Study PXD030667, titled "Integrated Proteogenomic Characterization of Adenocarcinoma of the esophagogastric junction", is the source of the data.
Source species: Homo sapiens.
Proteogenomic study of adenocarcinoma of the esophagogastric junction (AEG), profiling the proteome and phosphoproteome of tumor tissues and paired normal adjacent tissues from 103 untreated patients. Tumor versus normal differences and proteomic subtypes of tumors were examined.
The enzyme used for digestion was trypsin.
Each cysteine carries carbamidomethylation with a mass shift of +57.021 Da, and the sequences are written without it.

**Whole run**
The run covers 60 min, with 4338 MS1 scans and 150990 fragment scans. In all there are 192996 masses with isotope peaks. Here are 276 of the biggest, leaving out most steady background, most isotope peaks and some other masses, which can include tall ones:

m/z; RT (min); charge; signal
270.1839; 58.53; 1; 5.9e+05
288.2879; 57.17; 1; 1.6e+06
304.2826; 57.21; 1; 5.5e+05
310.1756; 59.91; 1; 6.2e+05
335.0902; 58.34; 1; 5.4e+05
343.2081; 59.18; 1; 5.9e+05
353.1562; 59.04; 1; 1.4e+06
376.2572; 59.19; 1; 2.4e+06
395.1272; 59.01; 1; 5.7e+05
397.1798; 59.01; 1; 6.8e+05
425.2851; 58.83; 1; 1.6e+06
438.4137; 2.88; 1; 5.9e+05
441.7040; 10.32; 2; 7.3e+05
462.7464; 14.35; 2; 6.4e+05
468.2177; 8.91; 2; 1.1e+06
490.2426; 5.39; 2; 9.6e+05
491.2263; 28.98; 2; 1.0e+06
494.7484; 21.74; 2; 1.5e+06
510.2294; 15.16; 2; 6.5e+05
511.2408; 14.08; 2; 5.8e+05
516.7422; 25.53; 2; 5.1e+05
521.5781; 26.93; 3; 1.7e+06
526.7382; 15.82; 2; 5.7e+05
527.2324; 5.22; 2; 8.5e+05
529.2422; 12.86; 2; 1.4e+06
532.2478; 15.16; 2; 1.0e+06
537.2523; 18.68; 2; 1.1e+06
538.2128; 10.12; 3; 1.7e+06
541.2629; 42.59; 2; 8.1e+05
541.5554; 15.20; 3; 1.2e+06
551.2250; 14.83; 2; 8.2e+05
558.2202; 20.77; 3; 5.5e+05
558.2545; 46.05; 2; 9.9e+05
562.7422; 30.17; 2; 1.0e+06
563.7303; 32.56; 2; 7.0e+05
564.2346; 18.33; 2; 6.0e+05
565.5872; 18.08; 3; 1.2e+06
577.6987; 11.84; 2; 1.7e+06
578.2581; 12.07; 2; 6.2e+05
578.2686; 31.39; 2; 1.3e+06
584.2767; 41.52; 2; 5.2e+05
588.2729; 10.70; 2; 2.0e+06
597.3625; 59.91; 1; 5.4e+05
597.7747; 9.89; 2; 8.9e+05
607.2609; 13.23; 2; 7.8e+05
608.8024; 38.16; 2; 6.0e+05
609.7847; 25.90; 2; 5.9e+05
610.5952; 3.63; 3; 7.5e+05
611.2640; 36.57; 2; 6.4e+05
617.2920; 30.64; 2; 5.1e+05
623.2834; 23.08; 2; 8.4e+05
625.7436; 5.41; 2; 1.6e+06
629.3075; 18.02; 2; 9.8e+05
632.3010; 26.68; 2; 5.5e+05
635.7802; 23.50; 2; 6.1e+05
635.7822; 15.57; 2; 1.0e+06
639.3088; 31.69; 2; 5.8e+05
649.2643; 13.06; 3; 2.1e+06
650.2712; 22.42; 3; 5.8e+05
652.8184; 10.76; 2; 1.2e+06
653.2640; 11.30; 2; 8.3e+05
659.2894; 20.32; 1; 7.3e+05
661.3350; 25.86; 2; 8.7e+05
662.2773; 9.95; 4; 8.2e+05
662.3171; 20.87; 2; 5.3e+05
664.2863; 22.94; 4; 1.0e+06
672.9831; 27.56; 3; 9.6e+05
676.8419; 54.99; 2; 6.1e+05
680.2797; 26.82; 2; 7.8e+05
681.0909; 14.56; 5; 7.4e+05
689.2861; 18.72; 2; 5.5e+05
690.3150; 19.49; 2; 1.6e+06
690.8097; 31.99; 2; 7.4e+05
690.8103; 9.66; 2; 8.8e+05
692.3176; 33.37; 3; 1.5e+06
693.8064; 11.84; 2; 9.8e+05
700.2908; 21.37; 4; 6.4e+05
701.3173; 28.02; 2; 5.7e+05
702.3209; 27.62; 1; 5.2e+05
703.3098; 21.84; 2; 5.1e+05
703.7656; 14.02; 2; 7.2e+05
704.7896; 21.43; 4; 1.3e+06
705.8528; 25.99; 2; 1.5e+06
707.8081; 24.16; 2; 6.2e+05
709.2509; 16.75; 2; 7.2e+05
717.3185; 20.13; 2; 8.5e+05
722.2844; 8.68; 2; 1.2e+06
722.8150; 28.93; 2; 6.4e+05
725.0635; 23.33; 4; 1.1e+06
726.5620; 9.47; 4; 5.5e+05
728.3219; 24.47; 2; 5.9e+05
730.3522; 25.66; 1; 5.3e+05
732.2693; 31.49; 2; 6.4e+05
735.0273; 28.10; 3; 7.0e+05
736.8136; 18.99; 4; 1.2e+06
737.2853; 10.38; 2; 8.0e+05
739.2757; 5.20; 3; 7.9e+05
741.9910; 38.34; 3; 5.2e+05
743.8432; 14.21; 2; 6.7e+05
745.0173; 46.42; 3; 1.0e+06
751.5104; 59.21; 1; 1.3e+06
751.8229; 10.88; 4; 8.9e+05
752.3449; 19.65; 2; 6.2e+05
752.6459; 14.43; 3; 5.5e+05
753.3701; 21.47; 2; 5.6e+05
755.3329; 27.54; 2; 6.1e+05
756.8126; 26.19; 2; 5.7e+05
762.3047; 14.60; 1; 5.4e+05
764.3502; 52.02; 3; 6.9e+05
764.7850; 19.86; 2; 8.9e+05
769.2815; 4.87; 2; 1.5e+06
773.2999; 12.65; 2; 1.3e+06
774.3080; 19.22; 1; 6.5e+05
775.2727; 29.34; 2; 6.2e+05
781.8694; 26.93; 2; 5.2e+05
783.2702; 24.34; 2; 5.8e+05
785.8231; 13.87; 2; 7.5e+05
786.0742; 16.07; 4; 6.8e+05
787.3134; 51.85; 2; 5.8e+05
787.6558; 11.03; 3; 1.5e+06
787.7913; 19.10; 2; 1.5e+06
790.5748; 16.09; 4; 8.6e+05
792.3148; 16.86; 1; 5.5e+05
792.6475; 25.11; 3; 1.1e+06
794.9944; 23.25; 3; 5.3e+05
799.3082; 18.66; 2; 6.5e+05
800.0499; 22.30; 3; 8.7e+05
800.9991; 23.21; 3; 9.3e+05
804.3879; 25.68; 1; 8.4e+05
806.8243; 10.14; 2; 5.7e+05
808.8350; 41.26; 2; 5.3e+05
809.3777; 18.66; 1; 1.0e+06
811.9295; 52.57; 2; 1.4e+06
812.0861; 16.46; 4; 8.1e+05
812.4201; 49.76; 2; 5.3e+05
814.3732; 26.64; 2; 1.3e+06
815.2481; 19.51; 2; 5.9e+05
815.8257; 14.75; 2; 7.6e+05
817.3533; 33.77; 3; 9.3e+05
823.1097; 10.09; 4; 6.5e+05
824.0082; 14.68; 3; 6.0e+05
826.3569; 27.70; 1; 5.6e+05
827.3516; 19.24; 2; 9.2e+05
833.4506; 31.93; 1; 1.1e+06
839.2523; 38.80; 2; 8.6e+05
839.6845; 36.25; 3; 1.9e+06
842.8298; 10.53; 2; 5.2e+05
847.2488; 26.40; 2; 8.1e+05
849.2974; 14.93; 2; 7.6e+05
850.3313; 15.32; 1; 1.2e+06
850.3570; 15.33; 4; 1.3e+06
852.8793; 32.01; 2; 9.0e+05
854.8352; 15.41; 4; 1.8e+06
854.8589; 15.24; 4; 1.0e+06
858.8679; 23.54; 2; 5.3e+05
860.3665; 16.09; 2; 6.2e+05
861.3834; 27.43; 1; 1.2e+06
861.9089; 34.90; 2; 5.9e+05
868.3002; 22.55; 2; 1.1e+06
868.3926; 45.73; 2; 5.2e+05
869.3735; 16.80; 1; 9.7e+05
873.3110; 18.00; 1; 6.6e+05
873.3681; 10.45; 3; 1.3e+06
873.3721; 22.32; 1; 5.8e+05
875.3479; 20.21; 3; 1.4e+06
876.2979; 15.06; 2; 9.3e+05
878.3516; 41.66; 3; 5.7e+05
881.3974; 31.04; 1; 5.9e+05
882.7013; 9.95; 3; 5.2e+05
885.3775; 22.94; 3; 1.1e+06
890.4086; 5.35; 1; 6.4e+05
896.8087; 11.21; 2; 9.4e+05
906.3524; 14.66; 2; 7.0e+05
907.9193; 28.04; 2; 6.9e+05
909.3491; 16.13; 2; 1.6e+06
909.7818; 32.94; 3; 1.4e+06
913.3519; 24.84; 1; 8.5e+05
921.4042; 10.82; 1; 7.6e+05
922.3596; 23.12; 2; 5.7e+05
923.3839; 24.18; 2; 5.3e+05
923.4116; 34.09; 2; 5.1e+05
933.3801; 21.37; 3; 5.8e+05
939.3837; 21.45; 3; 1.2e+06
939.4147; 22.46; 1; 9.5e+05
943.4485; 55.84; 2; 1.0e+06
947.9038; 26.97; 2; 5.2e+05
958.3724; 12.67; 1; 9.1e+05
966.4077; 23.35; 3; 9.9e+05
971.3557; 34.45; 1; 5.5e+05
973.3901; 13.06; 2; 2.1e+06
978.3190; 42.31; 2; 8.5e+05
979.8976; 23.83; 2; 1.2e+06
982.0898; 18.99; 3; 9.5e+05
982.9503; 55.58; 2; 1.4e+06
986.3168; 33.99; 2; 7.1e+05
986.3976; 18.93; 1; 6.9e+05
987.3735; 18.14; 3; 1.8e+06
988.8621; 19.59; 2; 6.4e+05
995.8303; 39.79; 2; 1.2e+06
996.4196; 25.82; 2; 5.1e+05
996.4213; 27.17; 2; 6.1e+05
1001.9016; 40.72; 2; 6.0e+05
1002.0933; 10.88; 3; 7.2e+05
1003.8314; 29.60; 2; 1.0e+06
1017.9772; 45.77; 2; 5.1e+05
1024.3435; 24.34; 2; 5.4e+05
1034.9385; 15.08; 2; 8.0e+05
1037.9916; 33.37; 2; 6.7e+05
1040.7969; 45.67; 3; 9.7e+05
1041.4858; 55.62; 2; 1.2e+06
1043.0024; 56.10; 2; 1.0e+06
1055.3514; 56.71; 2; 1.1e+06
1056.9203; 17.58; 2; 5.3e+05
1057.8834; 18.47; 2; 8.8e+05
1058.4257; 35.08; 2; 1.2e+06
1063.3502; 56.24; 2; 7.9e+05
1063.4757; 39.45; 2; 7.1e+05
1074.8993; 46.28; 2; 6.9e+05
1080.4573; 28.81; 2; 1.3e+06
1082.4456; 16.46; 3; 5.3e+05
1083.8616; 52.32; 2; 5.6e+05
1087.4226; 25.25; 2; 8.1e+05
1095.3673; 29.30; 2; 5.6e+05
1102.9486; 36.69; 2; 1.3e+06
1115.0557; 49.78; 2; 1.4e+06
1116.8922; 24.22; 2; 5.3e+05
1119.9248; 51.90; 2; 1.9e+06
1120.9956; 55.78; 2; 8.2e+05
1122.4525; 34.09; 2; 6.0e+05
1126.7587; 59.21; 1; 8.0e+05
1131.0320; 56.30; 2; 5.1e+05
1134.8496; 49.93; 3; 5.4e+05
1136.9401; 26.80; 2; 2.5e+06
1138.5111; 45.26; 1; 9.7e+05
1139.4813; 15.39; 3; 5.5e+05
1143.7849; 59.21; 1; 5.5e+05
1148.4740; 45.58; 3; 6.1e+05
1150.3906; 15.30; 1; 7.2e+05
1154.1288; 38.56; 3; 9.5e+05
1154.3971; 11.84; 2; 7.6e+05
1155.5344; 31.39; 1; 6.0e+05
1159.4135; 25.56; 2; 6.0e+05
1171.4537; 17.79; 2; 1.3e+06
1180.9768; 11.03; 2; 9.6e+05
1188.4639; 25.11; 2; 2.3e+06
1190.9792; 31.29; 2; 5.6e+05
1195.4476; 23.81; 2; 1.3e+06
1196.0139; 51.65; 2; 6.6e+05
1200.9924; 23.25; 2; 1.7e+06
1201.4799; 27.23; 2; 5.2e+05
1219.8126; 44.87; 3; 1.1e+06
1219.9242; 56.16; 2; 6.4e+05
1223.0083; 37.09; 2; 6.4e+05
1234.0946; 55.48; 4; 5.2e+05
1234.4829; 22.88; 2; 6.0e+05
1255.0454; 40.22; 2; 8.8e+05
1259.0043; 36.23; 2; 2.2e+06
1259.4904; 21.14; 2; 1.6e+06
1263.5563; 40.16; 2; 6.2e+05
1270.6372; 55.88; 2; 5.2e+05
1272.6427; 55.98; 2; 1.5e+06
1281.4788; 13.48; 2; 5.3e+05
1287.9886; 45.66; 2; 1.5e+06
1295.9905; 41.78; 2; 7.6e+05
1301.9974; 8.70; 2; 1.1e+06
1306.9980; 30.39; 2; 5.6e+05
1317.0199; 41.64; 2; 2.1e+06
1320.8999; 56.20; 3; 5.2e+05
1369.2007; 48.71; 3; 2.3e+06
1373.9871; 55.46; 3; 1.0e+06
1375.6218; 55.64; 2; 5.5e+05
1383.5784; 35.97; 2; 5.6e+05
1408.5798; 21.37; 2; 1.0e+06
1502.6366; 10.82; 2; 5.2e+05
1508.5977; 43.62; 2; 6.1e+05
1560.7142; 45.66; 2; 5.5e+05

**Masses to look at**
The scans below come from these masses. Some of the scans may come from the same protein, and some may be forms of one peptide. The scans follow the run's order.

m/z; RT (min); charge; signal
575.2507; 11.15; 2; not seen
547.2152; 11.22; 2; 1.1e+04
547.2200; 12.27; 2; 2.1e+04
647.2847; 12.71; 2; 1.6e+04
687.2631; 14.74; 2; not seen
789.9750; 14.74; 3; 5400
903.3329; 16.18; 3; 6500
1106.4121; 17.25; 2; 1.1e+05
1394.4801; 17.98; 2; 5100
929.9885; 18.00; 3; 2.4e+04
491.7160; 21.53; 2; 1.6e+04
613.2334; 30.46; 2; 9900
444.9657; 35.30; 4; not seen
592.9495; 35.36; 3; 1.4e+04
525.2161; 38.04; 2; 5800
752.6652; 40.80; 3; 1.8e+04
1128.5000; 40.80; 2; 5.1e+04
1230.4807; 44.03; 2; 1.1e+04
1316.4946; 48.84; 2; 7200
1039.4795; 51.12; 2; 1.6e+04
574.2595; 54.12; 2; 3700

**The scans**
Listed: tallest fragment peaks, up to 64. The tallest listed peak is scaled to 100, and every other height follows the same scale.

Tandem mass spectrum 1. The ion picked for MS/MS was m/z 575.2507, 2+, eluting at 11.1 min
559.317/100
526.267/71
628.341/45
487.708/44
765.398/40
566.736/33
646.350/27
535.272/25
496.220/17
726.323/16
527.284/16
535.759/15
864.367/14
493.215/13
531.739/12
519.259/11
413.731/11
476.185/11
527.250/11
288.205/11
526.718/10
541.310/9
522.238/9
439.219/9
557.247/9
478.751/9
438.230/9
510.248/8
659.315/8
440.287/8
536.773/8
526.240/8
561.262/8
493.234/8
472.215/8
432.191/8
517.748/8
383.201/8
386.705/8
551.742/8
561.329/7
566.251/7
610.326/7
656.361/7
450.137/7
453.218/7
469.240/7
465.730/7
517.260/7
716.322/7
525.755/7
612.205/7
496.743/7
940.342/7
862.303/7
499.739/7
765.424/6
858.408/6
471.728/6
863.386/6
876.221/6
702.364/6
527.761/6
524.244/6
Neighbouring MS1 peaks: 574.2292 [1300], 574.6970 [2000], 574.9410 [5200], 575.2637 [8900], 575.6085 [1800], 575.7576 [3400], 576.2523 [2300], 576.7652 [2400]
Fragment matches: y2 = 288.21; y7-H3PO4++ = 383.20; y7++ = 432.19; b9-H3PO4++ = 439.22; y8-NH3++ = 487.71; b5-H3PO4 = 493.22; y8++ = 496.22; precursor-H3PO4++ = 526.27; y9++ = 531.74; y5-H2O = 541.31; y5 = 559.32; precursor-H2O++ = 566.25; precursor-NH3++ = 566.74; y6-H3PO4 = 628.34; y6 = 726.32; y7-H3PO4 = 765.40; b8 = 862.30; y7 = 863.39
Peptide call: SAQHS[Phospho]PSSLR [high]

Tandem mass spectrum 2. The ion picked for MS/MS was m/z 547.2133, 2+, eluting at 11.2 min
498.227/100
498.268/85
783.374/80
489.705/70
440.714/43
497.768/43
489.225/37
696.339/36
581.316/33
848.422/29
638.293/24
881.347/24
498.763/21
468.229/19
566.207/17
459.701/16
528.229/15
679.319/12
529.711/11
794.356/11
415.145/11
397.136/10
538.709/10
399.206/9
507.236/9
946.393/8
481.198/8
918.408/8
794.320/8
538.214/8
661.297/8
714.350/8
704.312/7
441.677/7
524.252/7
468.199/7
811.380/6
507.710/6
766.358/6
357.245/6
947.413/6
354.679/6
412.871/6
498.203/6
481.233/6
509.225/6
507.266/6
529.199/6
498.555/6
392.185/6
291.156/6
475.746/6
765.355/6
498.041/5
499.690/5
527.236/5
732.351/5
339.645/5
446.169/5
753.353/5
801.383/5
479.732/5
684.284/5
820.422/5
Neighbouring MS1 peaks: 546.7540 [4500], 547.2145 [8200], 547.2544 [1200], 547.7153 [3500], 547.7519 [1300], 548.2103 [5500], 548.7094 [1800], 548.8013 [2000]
Fragment matches: b4-H2O = 397.14; y3 = 399.21; b4 = 415.15; y8-H3PO4++ = 440.71; y4-H3PO4 = 468.23; y8++ = 489.71; precursor-H3PO4++ = 498.23; b5 = 528.23; precursor-H2O++ = 538.21; precursor-NH3++ = 538.71; y4 = 566.21; y5-H3PO4 = 581.32; y6-H3PO4 = 696.34; y7-H3PO4 = 783.37; y6 = 794.32; y7 = 881.35
Peptide call: DPSDLS[Phospho]HSR [medium] / DPSDLSHS[Phospho]R [very low]
Too few site-determining ions to place the modification firmly.

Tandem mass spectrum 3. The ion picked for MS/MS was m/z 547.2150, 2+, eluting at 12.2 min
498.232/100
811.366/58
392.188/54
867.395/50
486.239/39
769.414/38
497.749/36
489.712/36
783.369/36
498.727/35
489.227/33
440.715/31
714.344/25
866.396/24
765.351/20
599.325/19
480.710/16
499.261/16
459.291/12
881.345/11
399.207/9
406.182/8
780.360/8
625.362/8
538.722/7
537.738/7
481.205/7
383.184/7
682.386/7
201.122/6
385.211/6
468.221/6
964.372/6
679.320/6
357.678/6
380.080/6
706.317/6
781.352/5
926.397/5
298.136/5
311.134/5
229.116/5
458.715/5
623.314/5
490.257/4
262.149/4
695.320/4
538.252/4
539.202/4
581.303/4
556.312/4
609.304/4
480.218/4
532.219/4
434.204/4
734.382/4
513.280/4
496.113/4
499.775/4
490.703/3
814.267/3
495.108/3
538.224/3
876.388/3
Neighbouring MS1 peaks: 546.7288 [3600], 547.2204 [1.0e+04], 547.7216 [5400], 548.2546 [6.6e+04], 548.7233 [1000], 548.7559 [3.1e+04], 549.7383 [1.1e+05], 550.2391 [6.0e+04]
Fragment matches: internal-LS = 201.12; internal-DL = 229.12; y2 = 262.15; y6++ = 357.68; b3 = 380.08; y7-H3PO4++ = 392.19; y3 = 399.21; y8-H3PO4++ = 440.72; y4 = 486.24; b4 = 495.11; precursor-H3PO4++ = 498.23; y5 = 599.33; y6 = 714.34; y7-H3PO4 = 783.37; b7-H2O = 814.27; y7 = 881.35
Peptide call: DPS[Phospho]DLSHSR [high]

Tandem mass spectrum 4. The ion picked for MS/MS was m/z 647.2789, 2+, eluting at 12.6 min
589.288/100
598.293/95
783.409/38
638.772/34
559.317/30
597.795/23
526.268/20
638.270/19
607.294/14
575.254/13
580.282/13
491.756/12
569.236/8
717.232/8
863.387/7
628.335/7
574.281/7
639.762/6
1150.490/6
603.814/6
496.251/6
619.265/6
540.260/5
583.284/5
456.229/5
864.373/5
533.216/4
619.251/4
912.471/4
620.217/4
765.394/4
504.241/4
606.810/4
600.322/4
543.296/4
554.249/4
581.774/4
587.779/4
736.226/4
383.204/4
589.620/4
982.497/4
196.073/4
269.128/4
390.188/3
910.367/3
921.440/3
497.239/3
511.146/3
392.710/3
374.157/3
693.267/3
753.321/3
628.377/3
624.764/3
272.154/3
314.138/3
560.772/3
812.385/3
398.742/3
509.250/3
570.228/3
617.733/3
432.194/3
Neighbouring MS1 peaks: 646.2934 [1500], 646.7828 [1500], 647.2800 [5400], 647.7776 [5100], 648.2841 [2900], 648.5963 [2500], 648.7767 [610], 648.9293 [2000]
Fragment matches: y7-H2O++ = 383.20; y8++ = 456.23; y9++ = 491.76; b5 = 511.15; y10-H3PO4++ = 526.27; y5 = 559.32; y10++ = 575.25; precursor-H3PO4++ = 598.29; y6-H2O = 628.34; precursor-H2O++ = 638.27; precursor-NH3++ = 638.77; b7-H2O = 717.23; y7-H2O = 765.39; y7 = 783.41; y9 = 982.50
Peptide call: GSS[Phospho]AQHSPSSLR [fairly high]

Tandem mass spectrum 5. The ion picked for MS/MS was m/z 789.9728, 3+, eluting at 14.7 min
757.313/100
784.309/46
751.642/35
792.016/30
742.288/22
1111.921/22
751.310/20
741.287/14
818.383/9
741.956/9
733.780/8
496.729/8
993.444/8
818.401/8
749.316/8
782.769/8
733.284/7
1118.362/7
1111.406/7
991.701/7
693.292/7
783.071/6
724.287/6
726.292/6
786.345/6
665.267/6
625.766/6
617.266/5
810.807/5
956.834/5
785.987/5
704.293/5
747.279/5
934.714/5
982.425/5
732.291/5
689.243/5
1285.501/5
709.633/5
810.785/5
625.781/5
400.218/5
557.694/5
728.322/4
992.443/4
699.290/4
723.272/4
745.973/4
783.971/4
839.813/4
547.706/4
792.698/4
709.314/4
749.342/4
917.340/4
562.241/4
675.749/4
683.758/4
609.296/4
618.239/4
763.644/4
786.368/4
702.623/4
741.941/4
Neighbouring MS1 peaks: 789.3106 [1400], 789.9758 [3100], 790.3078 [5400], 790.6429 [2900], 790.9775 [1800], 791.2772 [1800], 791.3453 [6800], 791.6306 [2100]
Fragment matches: y4 = 400.22; y10++ = 496.73; b5-NH3 = 617.27; y12++ = 625.77; b6-NH3 = 732.29; b6 = 749.32; precursor-H3PO4+++ = 757.31; precursor-H2O+++ = 783.97; precursor-NH3+++ = 784.31; y8 = 818.38; y10 = 992.44; b20++ = 1111.41; b9 = 1118.36
Peptide call: REAYNDS[Phospho]SDEESSSHHGPGVQ [low] / REAYNDSS[Phospho]DEESSSHHGPGVQ [very low]
Too few site-determining ions to place the modification firmly.

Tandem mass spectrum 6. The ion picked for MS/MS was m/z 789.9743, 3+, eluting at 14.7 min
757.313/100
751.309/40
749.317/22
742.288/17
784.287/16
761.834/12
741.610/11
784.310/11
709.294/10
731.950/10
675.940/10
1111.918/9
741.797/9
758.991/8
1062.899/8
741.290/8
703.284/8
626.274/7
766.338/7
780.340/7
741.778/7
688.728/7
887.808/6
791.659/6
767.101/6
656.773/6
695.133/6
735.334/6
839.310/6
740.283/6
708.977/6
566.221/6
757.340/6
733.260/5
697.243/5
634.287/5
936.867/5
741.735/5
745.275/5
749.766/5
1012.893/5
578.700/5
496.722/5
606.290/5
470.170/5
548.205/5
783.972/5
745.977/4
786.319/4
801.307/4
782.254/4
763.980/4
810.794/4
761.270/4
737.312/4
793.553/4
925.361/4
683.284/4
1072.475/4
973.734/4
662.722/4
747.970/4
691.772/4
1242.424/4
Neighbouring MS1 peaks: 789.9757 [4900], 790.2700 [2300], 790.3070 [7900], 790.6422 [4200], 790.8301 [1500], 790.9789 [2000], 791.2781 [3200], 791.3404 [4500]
Fragment matches: y10++ = 496.72; b5 = 634.29; y13++ = 683.28; b11++ = 688.73; b6 = 749.32; precursor-H3PO4+++ = 757.31; precursor-H2O+++ = 783.97; precursor-NH3+++ = 784.29; precursor-H2O+++ M+1 = 784.31; b15++ = 887.81; b19-H3PO4++ = 1012.89
Peptide call: REAYNDSS[Phospho]DEESSSHHGPGVQ [very low] / REAYNDS[Phospho]SDEESSSHHGPGVQ [very low]
Too few site-determining ions to place the modification firmly.

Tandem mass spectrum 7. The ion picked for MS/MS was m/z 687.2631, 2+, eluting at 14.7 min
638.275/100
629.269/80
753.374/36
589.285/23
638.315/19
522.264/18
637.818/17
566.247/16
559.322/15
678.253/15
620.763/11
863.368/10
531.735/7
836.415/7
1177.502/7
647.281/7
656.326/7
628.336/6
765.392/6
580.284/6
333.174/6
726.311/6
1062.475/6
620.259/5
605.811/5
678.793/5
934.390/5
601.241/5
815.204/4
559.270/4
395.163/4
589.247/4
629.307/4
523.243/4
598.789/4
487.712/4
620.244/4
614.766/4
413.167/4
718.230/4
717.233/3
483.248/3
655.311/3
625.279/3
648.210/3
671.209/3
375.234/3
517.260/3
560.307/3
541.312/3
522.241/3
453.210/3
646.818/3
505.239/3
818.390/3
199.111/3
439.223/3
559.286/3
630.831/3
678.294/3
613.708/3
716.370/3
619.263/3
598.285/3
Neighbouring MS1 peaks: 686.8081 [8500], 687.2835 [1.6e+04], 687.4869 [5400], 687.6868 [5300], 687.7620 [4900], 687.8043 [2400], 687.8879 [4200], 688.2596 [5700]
Compared with scan 4, the neutral mass is about 79.97 Da heavier. Recurring here: scan 4's y5. Moved by the same mass, divided by the ion's charge: scan 4's y7 to 863.37, y9 to 1062.48, y9++ to 531.74.
Fragment matches: y3 = 375.23; b5-H3PO4 = 413.17; y8-NH3++ = 487.71; y9++ = 531.74; y5-H2O = 541.31; y5 = 559.32; y10-H3PO4++ = 566.25; y6-H3PO4 = 628.34; precursor-H3PO4++ = 638.28; b6 = 648.21; precursor-H2O++ = 678.25; b7-H3PO4 = 717.23; y6 = 726.31; y7-H3PO4 = 765.39; b7 = 815.20; y7 = 863.37; y9 = 1062.48
Peptide call: GSS[Phospho]AQHS[Phospho]PSSLR [fairly high]

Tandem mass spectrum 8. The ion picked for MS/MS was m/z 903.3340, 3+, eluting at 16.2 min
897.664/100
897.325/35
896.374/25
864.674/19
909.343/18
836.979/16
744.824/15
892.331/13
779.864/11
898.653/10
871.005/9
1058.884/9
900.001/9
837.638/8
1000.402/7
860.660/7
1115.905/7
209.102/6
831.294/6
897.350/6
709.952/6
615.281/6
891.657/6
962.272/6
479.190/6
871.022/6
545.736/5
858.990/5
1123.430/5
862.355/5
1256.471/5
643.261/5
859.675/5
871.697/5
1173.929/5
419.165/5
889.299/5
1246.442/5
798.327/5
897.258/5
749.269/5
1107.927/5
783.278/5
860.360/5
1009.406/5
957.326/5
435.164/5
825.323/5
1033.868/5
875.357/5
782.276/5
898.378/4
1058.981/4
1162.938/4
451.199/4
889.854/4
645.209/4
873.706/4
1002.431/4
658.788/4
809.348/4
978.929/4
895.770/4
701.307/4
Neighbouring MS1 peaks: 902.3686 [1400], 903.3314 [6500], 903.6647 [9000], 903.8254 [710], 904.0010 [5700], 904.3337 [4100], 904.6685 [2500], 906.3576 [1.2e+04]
Fragment matches: y5 = 643.26; y13++ = 701.31; y14++ = 744.82; b7-H3PO4 = 749.27; y15++ = 809.35; precursor-H2O+++ = 897.33; precursor-NH3+++ = 897.66; b8 = 962.27; y19-H3PO4++ = 1009.41; y20++ = 1115.91
Peptide call: EAYNDS[Phospho]SDEESSSHHGPGVQCAHQ [low] / EAYNDSS[Phospho]DEESSSHHGPGVQCAHQ [low]
Too few site-determining ions to place the modification firmly.

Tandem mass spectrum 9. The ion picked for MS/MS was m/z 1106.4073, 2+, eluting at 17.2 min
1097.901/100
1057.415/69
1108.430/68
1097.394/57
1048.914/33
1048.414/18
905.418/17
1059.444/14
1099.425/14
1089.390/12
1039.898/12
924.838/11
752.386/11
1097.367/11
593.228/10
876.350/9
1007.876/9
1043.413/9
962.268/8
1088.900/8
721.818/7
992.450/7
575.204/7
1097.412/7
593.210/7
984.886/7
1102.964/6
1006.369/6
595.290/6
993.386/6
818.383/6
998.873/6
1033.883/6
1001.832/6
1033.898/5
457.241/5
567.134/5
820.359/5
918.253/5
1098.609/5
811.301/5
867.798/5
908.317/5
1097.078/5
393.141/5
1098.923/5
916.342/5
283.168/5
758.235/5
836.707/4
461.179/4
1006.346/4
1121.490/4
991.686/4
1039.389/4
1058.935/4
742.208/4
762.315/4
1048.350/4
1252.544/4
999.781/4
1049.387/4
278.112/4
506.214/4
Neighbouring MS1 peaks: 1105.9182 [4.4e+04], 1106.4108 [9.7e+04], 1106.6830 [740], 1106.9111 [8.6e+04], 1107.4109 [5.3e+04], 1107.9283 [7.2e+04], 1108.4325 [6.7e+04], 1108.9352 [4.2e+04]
Fragment matches: internal-YND = 393.14; y5 = 457.24; b5-H2O = 575.20; b5 = 593.23; b6-H2O = 742.21; y8 = 818.38; y9 = 905.42; y17-NH3++ = 916.34; y17++ = 924.84; b8 = 962.27; y10 = 992.45; y18++ = 1006.37; precursor-H3PO4++ = 1057.42; precursor-H2O++ = 1097.41; precursor-NH3++ = 1097.90; y11 = 1121.49
Peptide call: EAYNDS[Phospho]SDEESSSHHGPGVQ [medium] / EAYNDSS[Phospho]DEESSSHHGPGVQ [very low]
Too few site-determining ions to place the modification firmly.

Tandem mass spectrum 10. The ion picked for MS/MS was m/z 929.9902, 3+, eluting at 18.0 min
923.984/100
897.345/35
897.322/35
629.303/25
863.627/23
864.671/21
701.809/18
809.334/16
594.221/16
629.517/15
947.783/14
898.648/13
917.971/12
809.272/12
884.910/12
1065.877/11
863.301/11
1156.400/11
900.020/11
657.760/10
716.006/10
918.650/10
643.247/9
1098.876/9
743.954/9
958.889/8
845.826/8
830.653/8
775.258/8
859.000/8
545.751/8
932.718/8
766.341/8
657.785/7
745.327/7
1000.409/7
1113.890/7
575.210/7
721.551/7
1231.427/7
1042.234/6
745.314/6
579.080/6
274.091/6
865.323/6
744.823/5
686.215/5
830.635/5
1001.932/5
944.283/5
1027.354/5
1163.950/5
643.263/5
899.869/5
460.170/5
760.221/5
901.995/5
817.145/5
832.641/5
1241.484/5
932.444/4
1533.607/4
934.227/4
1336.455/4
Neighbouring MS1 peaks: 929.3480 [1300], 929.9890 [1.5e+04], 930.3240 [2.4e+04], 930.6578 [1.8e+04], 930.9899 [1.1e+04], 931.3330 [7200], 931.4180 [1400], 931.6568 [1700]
Fragment matches: y10++ = 545.75; b5-H2O = 575.21; y5 = 643.26; y12++ = 657.79; y14++ = 744.82; y14++ M+1 = 745.33; b6 = 760.22; y15++ = 809.33; y22+++ = 863.30; y22+++ M+1 = 863.63; precursor-H3PO4+++ = 897.32; precursor-H2O+++ = 923.98; b8-H3PO4 = 944.28; b8 = 1042.23
Peptide call: EAYNDS[Phospho]S[Phospho]DEESSSHHGPGVQCAHQ [medium] / EAY[Phospho]NDSS[Phospho]DEESSSHHGPGVQCAHQ [very low]
Too few site-determining ions to place the modification firmly.

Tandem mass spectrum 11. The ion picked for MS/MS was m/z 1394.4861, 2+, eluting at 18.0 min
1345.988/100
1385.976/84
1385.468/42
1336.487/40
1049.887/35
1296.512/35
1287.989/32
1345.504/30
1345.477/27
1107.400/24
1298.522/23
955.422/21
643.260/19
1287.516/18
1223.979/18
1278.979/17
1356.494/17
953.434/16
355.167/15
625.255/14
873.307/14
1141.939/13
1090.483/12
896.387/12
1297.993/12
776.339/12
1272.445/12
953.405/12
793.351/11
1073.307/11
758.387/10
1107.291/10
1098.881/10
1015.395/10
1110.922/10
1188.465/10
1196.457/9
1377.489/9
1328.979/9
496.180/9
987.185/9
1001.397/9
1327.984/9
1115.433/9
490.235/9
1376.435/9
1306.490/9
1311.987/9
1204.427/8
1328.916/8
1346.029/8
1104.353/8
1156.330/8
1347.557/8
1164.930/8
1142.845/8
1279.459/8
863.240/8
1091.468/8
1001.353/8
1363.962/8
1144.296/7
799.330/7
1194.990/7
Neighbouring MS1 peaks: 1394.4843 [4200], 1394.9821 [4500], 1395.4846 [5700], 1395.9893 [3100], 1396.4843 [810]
Fragment matches: y3 = 355.17; y5 = 643.26; y8 = 896.39; y9 = 953.43; b9-H2O = 1073.31; y10 = 1090.48; b23-H3PO4++ = 1272.45; precursor-H3PO4++ = 1345.50; b12-H2O = 1376.44; y12-NH3 = 1377.49; precursor-H2O++ = 1385.47; precursor-NH3++ = 1385.98
Peptide call: EAYNDS[Phospho]SDEESSS[Phospho]HHGPGVQCAHQ [very low] / EAYNDSS[Phospho]DEESSS[Phospho]HHGPGVQCAHQ [very low] / EAYNDS[Phospho]S[Phospho]DEESSSHHGPGVQCAHQ [very low] / EAY[Phospho]NDSSDEESSS[Phospho]HHGPGVQCAHQ [very low]
Too few site-determining ions to place the modification firmly.

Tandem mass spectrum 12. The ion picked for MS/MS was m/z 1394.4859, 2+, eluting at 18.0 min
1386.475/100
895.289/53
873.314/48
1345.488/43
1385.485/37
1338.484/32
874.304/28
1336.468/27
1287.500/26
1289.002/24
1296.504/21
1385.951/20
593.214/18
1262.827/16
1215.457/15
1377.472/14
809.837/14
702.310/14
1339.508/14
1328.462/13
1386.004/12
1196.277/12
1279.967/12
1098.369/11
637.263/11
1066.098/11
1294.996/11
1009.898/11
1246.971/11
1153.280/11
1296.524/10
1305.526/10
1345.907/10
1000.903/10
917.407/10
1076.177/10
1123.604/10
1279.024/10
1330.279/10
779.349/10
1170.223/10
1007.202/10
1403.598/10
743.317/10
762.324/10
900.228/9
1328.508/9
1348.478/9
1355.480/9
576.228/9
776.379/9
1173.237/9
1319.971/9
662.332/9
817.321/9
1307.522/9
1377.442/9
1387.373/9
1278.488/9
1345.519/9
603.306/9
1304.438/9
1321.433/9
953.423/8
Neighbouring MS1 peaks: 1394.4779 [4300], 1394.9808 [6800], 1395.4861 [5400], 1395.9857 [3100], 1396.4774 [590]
Fragment matches: b5 = 593.21; y9 = 953.42; y19++ = 1098.37; b23++ = 1321.43; precursor-H3PO4++ = 1345.49; precursor-H2O++ = 1385.49; precursor-NH3++ = 1385.95
Peptide call: EAYNDSSDEESS[Phospho]S[Phospho]HHGPGVQCAHQ [very low] / EAYNDSSDEES[Phospho]SS[Phospho]HHGPGVQCAHQ [very low] / EAYNDSS[Phospho]DEESSS[Phospho]HHGPGVQCAHQ [very low] / EAYNDS[Phospho]SDEESSS[Phospho]HHGPGVQCAHQ [very low]
Too few site-determining ions to place the modification firmly.

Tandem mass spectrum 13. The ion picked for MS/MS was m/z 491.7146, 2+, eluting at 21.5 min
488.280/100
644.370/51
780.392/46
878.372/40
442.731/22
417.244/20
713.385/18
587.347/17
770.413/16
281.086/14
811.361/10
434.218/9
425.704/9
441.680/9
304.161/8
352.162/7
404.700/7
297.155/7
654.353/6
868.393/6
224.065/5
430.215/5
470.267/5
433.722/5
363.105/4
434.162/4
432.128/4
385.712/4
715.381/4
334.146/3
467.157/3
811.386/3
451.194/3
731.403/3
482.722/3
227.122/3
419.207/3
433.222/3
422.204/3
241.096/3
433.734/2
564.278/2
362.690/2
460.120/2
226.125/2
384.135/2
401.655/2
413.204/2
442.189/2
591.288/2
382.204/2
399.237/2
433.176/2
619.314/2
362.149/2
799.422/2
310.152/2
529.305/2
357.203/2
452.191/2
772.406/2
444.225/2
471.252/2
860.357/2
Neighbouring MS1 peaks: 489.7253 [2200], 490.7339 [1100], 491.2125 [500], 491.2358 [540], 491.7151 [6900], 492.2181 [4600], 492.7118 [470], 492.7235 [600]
Fragment matches: b3-H3PO4 = 241.10; y2 = 304.16; y7-H3PO4++ = 357.20; y8-H3PO4++ = 385.71; y3-H2O = 399.24; y3 = 417.24; precursor-H3PO4++ = 442.73; y4-H2O = 470.27; y4-NH3 = 471.25; precursor-H2O++ = 482.72; y4 = 488.28; y5 = 587.35; y6 = 644.37; y7-H3PO4 = 713.39; y8-H3PO4 = 770.41; y7 = 811.36; y8 = 868.39
Peptide call: NGS[Phospho]GVALER [high]

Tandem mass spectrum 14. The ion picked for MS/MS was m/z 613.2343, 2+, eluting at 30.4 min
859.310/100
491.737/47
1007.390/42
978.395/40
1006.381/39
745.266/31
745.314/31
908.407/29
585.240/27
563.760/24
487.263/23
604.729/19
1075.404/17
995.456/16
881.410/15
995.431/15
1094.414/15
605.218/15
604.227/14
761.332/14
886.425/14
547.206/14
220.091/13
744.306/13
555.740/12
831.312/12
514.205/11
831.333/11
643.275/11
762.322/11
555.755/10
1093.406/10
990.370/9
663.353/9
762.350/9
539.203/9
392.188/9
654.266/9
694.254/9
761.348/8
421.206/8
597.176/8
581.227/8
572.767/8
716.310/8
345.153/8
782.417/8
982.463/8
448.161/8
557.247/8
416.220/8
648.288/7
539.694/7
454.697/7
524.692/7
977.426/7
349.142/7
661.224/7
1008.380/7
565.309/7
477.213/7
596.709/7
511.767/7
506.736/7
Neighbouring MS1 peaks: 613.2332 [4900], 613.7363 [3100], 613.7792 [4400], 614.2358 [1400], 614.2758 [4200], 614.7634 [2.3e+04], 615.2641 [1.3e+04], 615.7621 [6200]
Fragment matches: y2 = 220.09; y3-H2O = 349.14; b4-H3PO4 = 416.22; b8-H3PO4++ = 454.70; b5-H3PO4 = 487.26; b4 = 514.21; b9++ = 547.21; a5 = 557.25; b5 = 585.24; precursor-H2O++ = 604.23; precursor-NH3++ = 604.73; y6-H2O = 694.25; b6 = 745.27; b7-H3PO4 = 761.33; a7 = 831.31; b7 = 859.31; b8-H3PO4 = 908.41; b9-H3PO4 = 995.43; b8 = 1006.38; b8 M+1 = 1007.39; b9-H2O = 1075.40; b9 = 1093.41
Peptide call: KFS[Phospho]AACNFSN [high]

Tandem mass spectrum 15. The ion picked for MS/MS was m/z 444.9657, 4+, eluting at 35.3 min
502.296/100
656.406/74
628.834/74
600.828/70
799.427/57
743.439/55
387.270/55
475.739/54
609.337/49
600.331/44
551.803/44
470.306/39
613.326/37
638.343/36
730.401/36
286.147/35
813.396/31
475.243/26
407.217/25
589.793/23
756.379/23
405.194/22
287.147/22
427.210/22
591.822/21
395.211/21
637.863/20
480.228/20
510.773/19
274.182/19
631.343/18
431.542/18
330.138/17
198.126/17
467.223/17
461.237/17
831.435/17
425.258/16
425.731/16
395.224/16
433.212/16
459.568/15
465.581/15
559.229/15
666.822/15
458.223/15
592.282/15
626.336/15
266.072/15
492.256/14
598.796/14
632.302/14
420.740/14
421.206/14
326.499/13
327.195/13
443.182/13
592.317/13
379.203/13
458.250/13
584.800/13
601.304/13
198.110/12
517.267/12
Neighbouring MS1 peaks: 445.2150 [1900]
Fragment matches: y2 = 274.18; b2 = 286.15; y3 = 387.27; a3 = 395.21; b3-H2O = 405.19; y10+++ = 433.21; internal-GPFR = 458.25; b8-H3PO4++ = 475.24; b4 = 480.23; y4 = 502.30; y9-H3PO4++ = 551.80; y9-NH3++ = 592.28; y10-H3PO4++ = 600.33; y5-H2O = 613.33; y11-H3PO4++ = 628.83; y5 = 631.34; y6 = 730.40; y7-H3PO4 = 799.43
Peptide call: REHGPFRS[Phospho]VEDLVR [high]

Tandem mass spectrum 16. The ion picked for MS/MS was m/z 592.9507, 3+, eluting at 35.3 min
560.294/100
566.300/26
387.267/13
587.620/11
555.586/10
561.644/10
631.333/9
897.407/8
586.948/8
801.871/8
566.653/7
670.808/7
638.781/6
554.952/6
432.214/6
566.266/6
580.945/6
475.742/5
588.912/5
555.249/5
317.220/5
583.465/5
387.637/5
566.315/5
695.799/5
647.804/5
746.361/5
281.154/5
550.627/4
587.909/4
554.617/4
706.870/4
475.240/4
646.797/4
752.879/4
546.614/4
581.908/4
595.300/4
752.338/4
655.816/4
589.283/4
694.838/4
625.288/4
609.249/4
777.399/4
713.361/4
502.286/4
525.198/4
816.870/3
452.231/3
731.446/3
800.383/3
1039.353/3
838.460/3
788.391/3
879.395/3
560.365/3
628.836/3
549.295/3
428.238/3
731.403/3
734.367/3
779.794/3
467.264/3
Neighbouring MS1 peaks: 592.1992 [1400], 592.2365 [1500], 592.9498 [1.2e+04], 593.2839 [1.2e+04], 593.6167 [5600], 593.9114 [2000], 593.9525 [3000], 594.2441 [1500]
Fragment matches: y3 = 387.27; b7-NH3++ = 432.21; b8-H3PO4++ = 475.24; precursor-H3PO4+++ = 560.29; precursor-H2O+++ = 586.95; y11-H3PO4++ = 628.84; y5 = 631.33; b11++ = 695.80; y12++ = 746.36; b12++ = 752.34; b13-H3PO4++ = 752.88; b13++ = 801.87; y7-H2O = 879.40; y7 = 897.41
Peptide call: REHGPFRS[Phospho]VEDLVR [high]

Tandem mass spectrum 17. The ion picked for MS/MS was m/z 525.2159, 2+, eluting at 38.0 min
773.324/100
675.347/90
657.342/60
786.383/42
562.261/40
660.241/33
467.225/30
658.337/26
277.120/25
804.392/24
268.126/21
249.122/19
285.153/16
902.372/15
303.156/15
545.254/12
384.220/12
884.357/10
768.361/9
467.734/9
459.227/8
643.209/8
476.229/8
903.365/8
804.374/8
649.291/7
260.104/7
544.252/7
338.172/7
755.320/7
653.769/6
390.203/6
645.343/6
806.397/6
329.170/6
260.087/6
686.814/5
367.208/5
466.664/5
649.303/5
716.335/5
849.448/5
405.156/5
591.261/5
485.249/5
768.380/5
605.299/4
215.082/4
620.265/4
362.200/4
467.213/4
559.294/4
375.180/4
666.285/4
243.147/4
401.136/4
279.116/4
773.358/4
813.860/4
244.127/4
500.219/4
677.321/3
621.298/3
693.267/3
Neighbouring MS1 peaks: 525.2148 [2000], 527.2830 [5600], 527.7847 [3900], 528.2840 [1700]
Fragment matches: a2 = 249.12; b2 = 277.12; y6-H3PO4++ = 338.17; b3 = 390.20; y3 = 401.14; precursor-H3PO4++ = 476.23; y4 = 500.22; y5-H3PO4 = 562.26; y5-NH3 = 643.21; b5 = 649.30; y5 = 660.24; y6-H3PO4 = 675.35; y6-H2O = 755.32; y6 = 773.32; y7-H3PO4 = 804.39; y7-H2O = 884.36; y7 = 902.37
Peptide call: FEICVSS[Phospho]K [low] / FEICVS[Phospho]SK [low]
Too few site-determining ions to place the modification firmly.

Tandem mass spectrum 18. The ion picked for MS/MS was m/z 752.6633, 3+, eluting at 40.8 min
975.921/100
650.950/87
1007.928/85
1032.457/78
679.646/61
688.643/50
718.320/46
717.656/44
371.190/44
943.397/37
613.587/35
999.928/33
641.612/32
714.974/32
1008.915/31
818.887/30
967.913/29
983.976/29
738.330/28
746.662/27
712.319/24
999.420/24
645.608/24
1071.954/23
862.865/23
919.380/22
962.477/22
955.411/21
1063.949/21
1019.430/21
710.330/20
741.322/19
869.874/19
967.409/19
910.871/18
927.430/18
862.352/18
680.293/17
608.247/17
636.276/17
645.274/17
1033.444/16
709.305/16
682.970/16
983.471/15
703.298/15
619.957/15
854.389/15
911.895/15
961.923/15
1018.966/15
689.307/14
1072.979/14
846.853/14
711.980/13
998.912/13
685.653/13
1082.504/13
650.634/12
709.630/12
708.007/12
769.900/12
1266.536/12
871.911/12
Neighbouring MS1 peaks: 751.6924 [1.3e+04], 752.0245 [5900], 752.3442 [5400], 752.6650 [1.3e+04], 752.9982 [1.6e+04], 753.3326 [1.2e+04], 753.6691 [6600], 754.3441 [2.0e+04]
Fragment matches: b3 = 371.19; y17+++ = 714.97; precursor-H2O+++ = 746.66; b13++ = 862.35; y14++ = 869.87; b14-NH3++ = 910.87; b14++ = 919.38; y15++ = 943.40; b15-NH3++ = 967.41; b15-NH3++ M+1 = 967.91; b15++ = 975.92; b16-H3PO4++ = 983.47; b16-H3PO4++ M+1 = 983.98; y16-H2O++ = 998.91; y16-NH3++ = 999.42; y16-NH3++ M+1 = 999.93; y16++ = 1007.93; b16++ = 1032.46; y17++ = 1071.95
Peptide call: IQEFCNLHQS[Phospho]KEENLISS [fairly high]

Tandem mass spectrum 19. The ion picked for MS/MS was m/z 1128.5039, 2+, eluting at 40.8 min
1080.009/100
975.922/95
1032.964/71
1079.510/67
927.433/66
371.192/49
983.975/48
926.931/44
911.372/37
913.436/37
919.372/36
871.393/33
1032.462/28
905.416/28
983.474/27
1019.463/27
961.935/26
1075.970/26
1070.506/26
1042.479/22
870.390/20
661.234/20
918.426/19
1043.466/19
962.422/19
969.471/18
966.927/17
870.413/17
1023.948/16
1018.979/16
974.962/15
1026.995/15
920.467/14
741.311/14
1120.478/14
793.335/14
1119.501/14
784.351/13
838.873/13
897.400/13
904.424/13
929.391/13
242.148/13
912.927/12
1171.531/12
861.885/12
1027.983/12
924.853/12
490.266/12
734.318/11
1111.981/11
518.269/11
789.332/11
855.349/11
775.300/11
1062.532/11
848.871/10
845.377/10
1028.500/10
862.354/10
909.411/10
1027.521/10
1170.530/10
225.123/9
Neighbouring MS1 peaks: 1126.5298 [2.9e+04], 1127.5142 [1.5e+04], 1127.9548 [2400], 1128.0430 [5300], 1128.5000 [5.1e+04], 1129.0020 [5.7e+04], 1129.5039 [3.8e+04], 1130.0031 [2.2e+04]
Same neutral mass as scan 18, at another charge and at about the same time. Recurring here: scan 18's b3, b13++, b14++, b15++ and b16++.
Fragment matches: b2-NH3 = 225.12; b2 = 242.15; b3 = 371.19; a4 = 490.27; b4 = 518.27; b6-NH3 = 775.30; b12-NH3++ = 789.33; b13++ = 862.35; b14-H3PO4++ = 870.39; b7 = 905.42; b14++ = 919.37; b15-H3PO4++ = 926.93; b15-H3PO4++ M+1 = 927.43; b15-H2O++ = 966.93; b15++ = 975.92; b16-H3PO4++ = 983.47; b16-H3PO4++ M+1 = 983.98; b16-NH3++ = 1023.95; b17-H3PO4++ = 1027.00; b16++ = 1032.46; b8 = 1042.48; b17++ = 1075.97; precursor-H3PO4++ = 1079.51; precursor-H3PO4++ M+1 = 1080.01; precursor-H2O++ = 1119.50; b9 = 1170.53; b9 M+1 = 1171.53
Peptide call: IQEFCNLHQS[Phospho]KEENLISS [high]

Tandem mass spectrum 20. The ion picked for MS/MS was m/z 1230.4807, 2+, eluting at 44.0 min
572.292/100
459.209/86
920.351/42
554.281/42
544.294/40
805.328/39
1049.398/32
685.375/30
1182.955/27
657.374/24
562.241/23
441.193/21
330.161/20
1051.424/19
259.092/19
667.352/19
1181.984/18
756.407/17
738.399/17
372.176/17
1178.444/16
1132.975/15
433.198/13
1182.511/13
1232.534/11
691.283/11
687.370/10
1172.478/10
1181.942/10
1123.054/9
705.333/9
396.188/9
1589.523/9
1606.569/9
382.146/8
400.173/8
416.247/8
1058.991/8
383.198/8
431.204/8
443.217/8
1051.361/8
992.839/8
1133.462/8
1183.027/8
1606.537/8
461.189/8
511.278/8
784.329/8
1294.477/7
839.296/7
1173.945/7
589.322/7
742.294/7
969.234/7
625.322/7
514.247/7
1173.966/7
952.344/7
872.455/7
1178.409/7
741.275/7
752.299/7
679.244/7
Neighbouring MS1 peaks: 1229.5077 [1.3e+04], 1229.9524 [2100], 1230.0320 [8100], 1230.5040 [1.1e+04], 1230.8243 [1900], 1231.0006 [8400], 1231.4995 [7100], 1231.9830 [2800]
Fragment matches: internal-EE = 259.09; b3 = 330.16; internal-IEE = 372.18; y3 = 433.20; b4-H2O = 441.19; b4 = 459.21; a5 = 544.29; b5-H2O = 554.28; y4 = 562.24; b5 = 572.29; a6 = 657.37; b6 = 685.38; y5 = 691.28; b7-H2O = 738.40; b7 = 756.41; y6 = 805.33; y14-H3PO4++ = 839.30; y7 = 920.35; y8 = 1049.40; y9 = 1178.44; y12 = 1589.52; y13-H3PO4 = 1606.57
Peptide call: SIEEILADS[Phospho]EDEEDNEEEER [high]

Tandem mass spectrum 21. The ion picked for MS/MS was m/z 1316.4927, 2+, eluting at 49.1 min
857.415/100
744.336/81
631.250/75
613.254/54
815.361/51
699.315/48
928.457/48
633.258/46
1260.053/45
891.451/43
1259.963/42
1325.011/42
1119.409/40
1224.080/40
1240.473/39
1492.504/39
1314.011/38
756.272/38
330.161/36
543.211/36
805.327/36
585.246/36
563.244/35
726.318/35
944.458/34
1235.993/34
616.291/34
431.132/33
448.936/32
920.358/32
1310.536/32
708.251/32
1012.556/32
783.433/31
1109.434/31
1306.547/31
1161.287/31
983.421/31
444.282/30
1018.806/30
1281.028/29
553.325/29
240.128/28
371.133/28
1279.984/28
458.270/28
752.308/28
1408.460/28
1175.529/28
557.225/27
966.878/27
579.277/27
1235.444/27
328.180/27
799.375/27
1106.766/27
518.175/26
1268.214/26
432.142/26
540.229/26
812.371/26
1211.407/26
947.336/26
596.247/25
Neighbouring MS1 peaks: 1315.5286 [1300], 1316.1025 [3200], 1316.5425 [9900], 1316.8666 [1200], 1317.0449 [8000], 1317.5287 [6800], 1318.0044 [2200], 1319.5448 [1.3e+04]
Compared with scan 20, this peptide measures about 172.02 Da heavier. The peaks in common include that scan's y6 and y7. Moved by the same mass: that scan's b6 to 857.42 (b8 here).
Fragment matches: b6 = 631.25; b7-H2O = 726.32; b7 = 744.34; y6 = 805.33; b8 = 857.42; y7 = 920.36; b9 = 928.46
Peptide call: GDSIEEILADS[Phospho]EDEEDNEEEER [fairly high]

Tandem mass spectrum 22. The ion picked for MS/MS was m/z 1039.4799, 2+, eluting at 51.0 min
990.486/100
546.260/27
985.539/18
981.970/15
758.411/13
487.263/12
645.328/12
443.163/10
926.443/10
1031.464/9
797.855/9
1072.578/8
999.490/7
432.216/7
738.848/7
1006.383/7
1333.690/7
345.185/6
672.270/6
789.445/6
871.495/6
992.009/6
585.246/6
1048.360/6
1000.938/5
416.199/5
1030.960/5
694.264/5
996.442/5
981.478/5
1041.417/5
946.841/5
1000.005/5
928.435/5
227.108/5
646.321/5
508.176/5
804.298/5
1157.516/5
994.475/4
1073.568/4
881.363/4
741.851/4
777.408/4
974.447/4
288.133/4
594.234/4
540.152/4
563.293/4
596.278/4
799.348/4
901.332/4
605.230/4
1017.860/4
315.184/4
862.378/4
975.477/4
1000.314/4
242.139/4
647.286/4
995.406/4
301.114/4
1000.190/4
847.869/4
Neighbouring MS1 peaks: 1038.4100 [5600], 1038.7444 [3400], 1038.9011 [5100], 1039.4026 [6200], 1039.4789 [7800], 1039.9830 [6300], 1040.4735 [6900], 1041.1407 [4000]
Compared with scan 14, the neutral mass is about 852.49 Da heavier. Shared peaks include scan 14's b5 and b8. Moved by the same mass: scan 14's y2 to 1072.58 (y9 here).
Fragment matches: y3 = 432.22; b3 = 443.16; b5-H3PO4 = 487.26; y4 = 546.26; b5 = 585.25; y5 = 645.33; b6-H3PO4 = 647.29; y12-NH3++ = 738.85; y6 = 758.41; y7 = 871.50; y16-H3PO4++ = 926.44; y8 = 985.54; precursor-H3PO4++ = 990.49; b8 = 1006.38; precursor-NH3++ = 1030.96; precursor-NH3++ M+1 = 1031.46; y9 = 1072.58; y11 = 1333.69
Peptide call: KFS[Phospho]AACNFSNILVNQER [high]

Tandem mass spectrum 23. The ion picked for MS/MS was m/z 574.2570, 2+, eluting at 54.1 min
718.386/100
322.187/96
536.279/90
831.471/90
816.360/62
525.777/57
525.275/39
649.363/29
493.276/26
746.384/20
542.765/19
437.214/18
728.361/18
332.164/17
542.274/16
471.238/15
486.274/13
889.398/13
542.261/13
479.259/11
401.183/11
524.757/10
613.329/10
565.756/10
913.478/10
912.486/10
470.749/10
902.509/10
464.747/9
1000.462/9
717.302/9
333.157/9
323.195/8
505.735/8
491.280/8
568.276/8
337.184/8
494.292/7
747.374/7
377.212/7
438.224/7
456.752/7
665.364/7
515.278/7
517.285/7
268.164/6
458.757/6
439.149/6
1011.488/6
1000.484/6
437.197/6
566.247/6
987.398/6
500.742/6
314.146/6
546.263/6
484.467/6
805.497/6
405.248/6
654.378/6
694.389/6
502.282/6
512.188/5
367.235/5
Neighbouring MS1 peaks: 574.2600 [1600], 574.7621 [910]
Fragment matches: b3-CH4SO = 268.16; y2 = 322.19; b3 = 332.16; b4-H3PO4 = 401.18; y3 = 437.21; y8++ = 500.74; precursor-H3PO4++ = 525.28; y4 = 536.28; precursor-CH4SO++ = 542.26; precursor-NH3++ = 565.76; b6-H3PO4 = 613.33; y5 = 649.36; y6-H3PO4 = 718.39; b7-H3PO4 = 728.36; y6 = 816.36; y7-H3PO4 = 831.47; y8-H3PO4 = 902.51; y8 = 1000.48
Peptide call: M[Oxidation]ALS[Phospho]IVDFR [high]

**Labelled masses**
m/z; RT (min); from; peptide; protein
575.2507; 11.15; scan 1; SAQHS[Phospho]PSSLR; EEPD1
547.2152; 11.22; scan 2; DPSDLS[Phospho]HSR (site uncertain); EEPD1
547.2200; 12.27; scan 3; DPS[Phospho]DLSHSR; EEPD1
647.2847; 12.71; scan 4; GSS[Phospho]AQHSPSSLR; EEPD1
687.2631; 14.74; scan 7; GSS[Phospho]AQHS[Phospho]PSSLR; EEPD1
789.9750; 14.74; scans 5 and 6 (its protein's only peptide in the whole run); REAYNDS[Phospho]SDEESSSHHGPGVQ (only a guess); DNAJA2, if the peptide is right (rests on one peptide)
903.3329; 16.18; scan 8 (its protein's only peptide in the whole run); EAYNDS[Phospho]SDEESSSHHGPGVQCAHQ (site uncertain); DNAJA2 (rests on one peptide)
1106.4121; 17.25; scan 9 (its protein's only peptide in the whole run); EAYNDS[Phospho]SDEESSSHHGPGVQ (site uncertain); DNAJA2 (rests on one peptide)
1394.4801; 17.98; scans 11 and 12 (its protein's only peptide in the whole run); EAYNDS[Phospho]SDEESSS[Phospho]HHGPGVQCAHQ (only a guess); DNAJA2, if the peptide is right (rests on one peptide)
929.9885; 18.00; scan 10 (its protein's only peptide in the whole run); EAYNDS[Phospho]S[Phospho]DEESSSHHGPGVQCAHQ (site uncertain); DNAJA2 (rests on one peptide)
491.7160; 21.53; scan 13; NGS[Phospho]GVALER; EEPD1
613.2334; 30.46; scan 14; KFS[Phospho]AACNFSN; EEPD1
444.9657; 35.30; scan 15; REHGPFRS[Phospho]VEDLVR; EEPD1
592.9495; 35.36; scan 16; REHGPFRS[Phospho]VEDLVR; EEPD1
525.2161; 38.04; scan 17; FEICVSS[Phospho]K (site uncertain); EEPD1
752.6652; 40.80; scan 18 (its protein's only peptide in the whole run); IQEFCNLHQS[Phospho]KEENLISS; NUBP1 (rests on one peptide)
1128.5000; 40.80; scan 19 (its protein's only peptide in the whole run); IQEFCNLHQS[Phospho]KEENLISS; NUBP1 (rests on one peptide)
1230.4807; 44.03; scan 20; SIEEILADS[Phospho]EDEEDNEEEER; RRP12
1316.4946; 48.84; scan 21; GDSIEEILADS[Phospho]EDEEDNEEEER; RRP12
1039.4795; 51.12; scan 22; KFS[Phospho]AACNFSNILVNQER; EEPD1
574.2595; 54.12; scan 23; M[Oxidation]ALS[Phospho]IVDFR; EEPD1

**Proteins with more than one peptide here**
- Scans 1, 2, 3, 4, 7, 13, 14, 15, 16, 17, 22 and 23: 9 peptides of Endonuclease/exonuclease/phosphatase family domain-containing protein 1 (EEPD1, Q7L9B9). These scans cover residues 14-39, 96-115, 157-179 and 552-560 of its 569 residues.
- Scans 8, 9 and 10: 2 peptides of DnaJ homolog subfamily A member 2 (DNAJA2, O60884). These scans cover residues 389-412 of its 412 residues. Scans 5, 6, 11 and 12 may belong here too.
- Scans 20 and 21: 2 peptides of RRP12-like protein (RRP12, Q5JTH9). These scans cover residues 1070-1091 of its 1297 residues.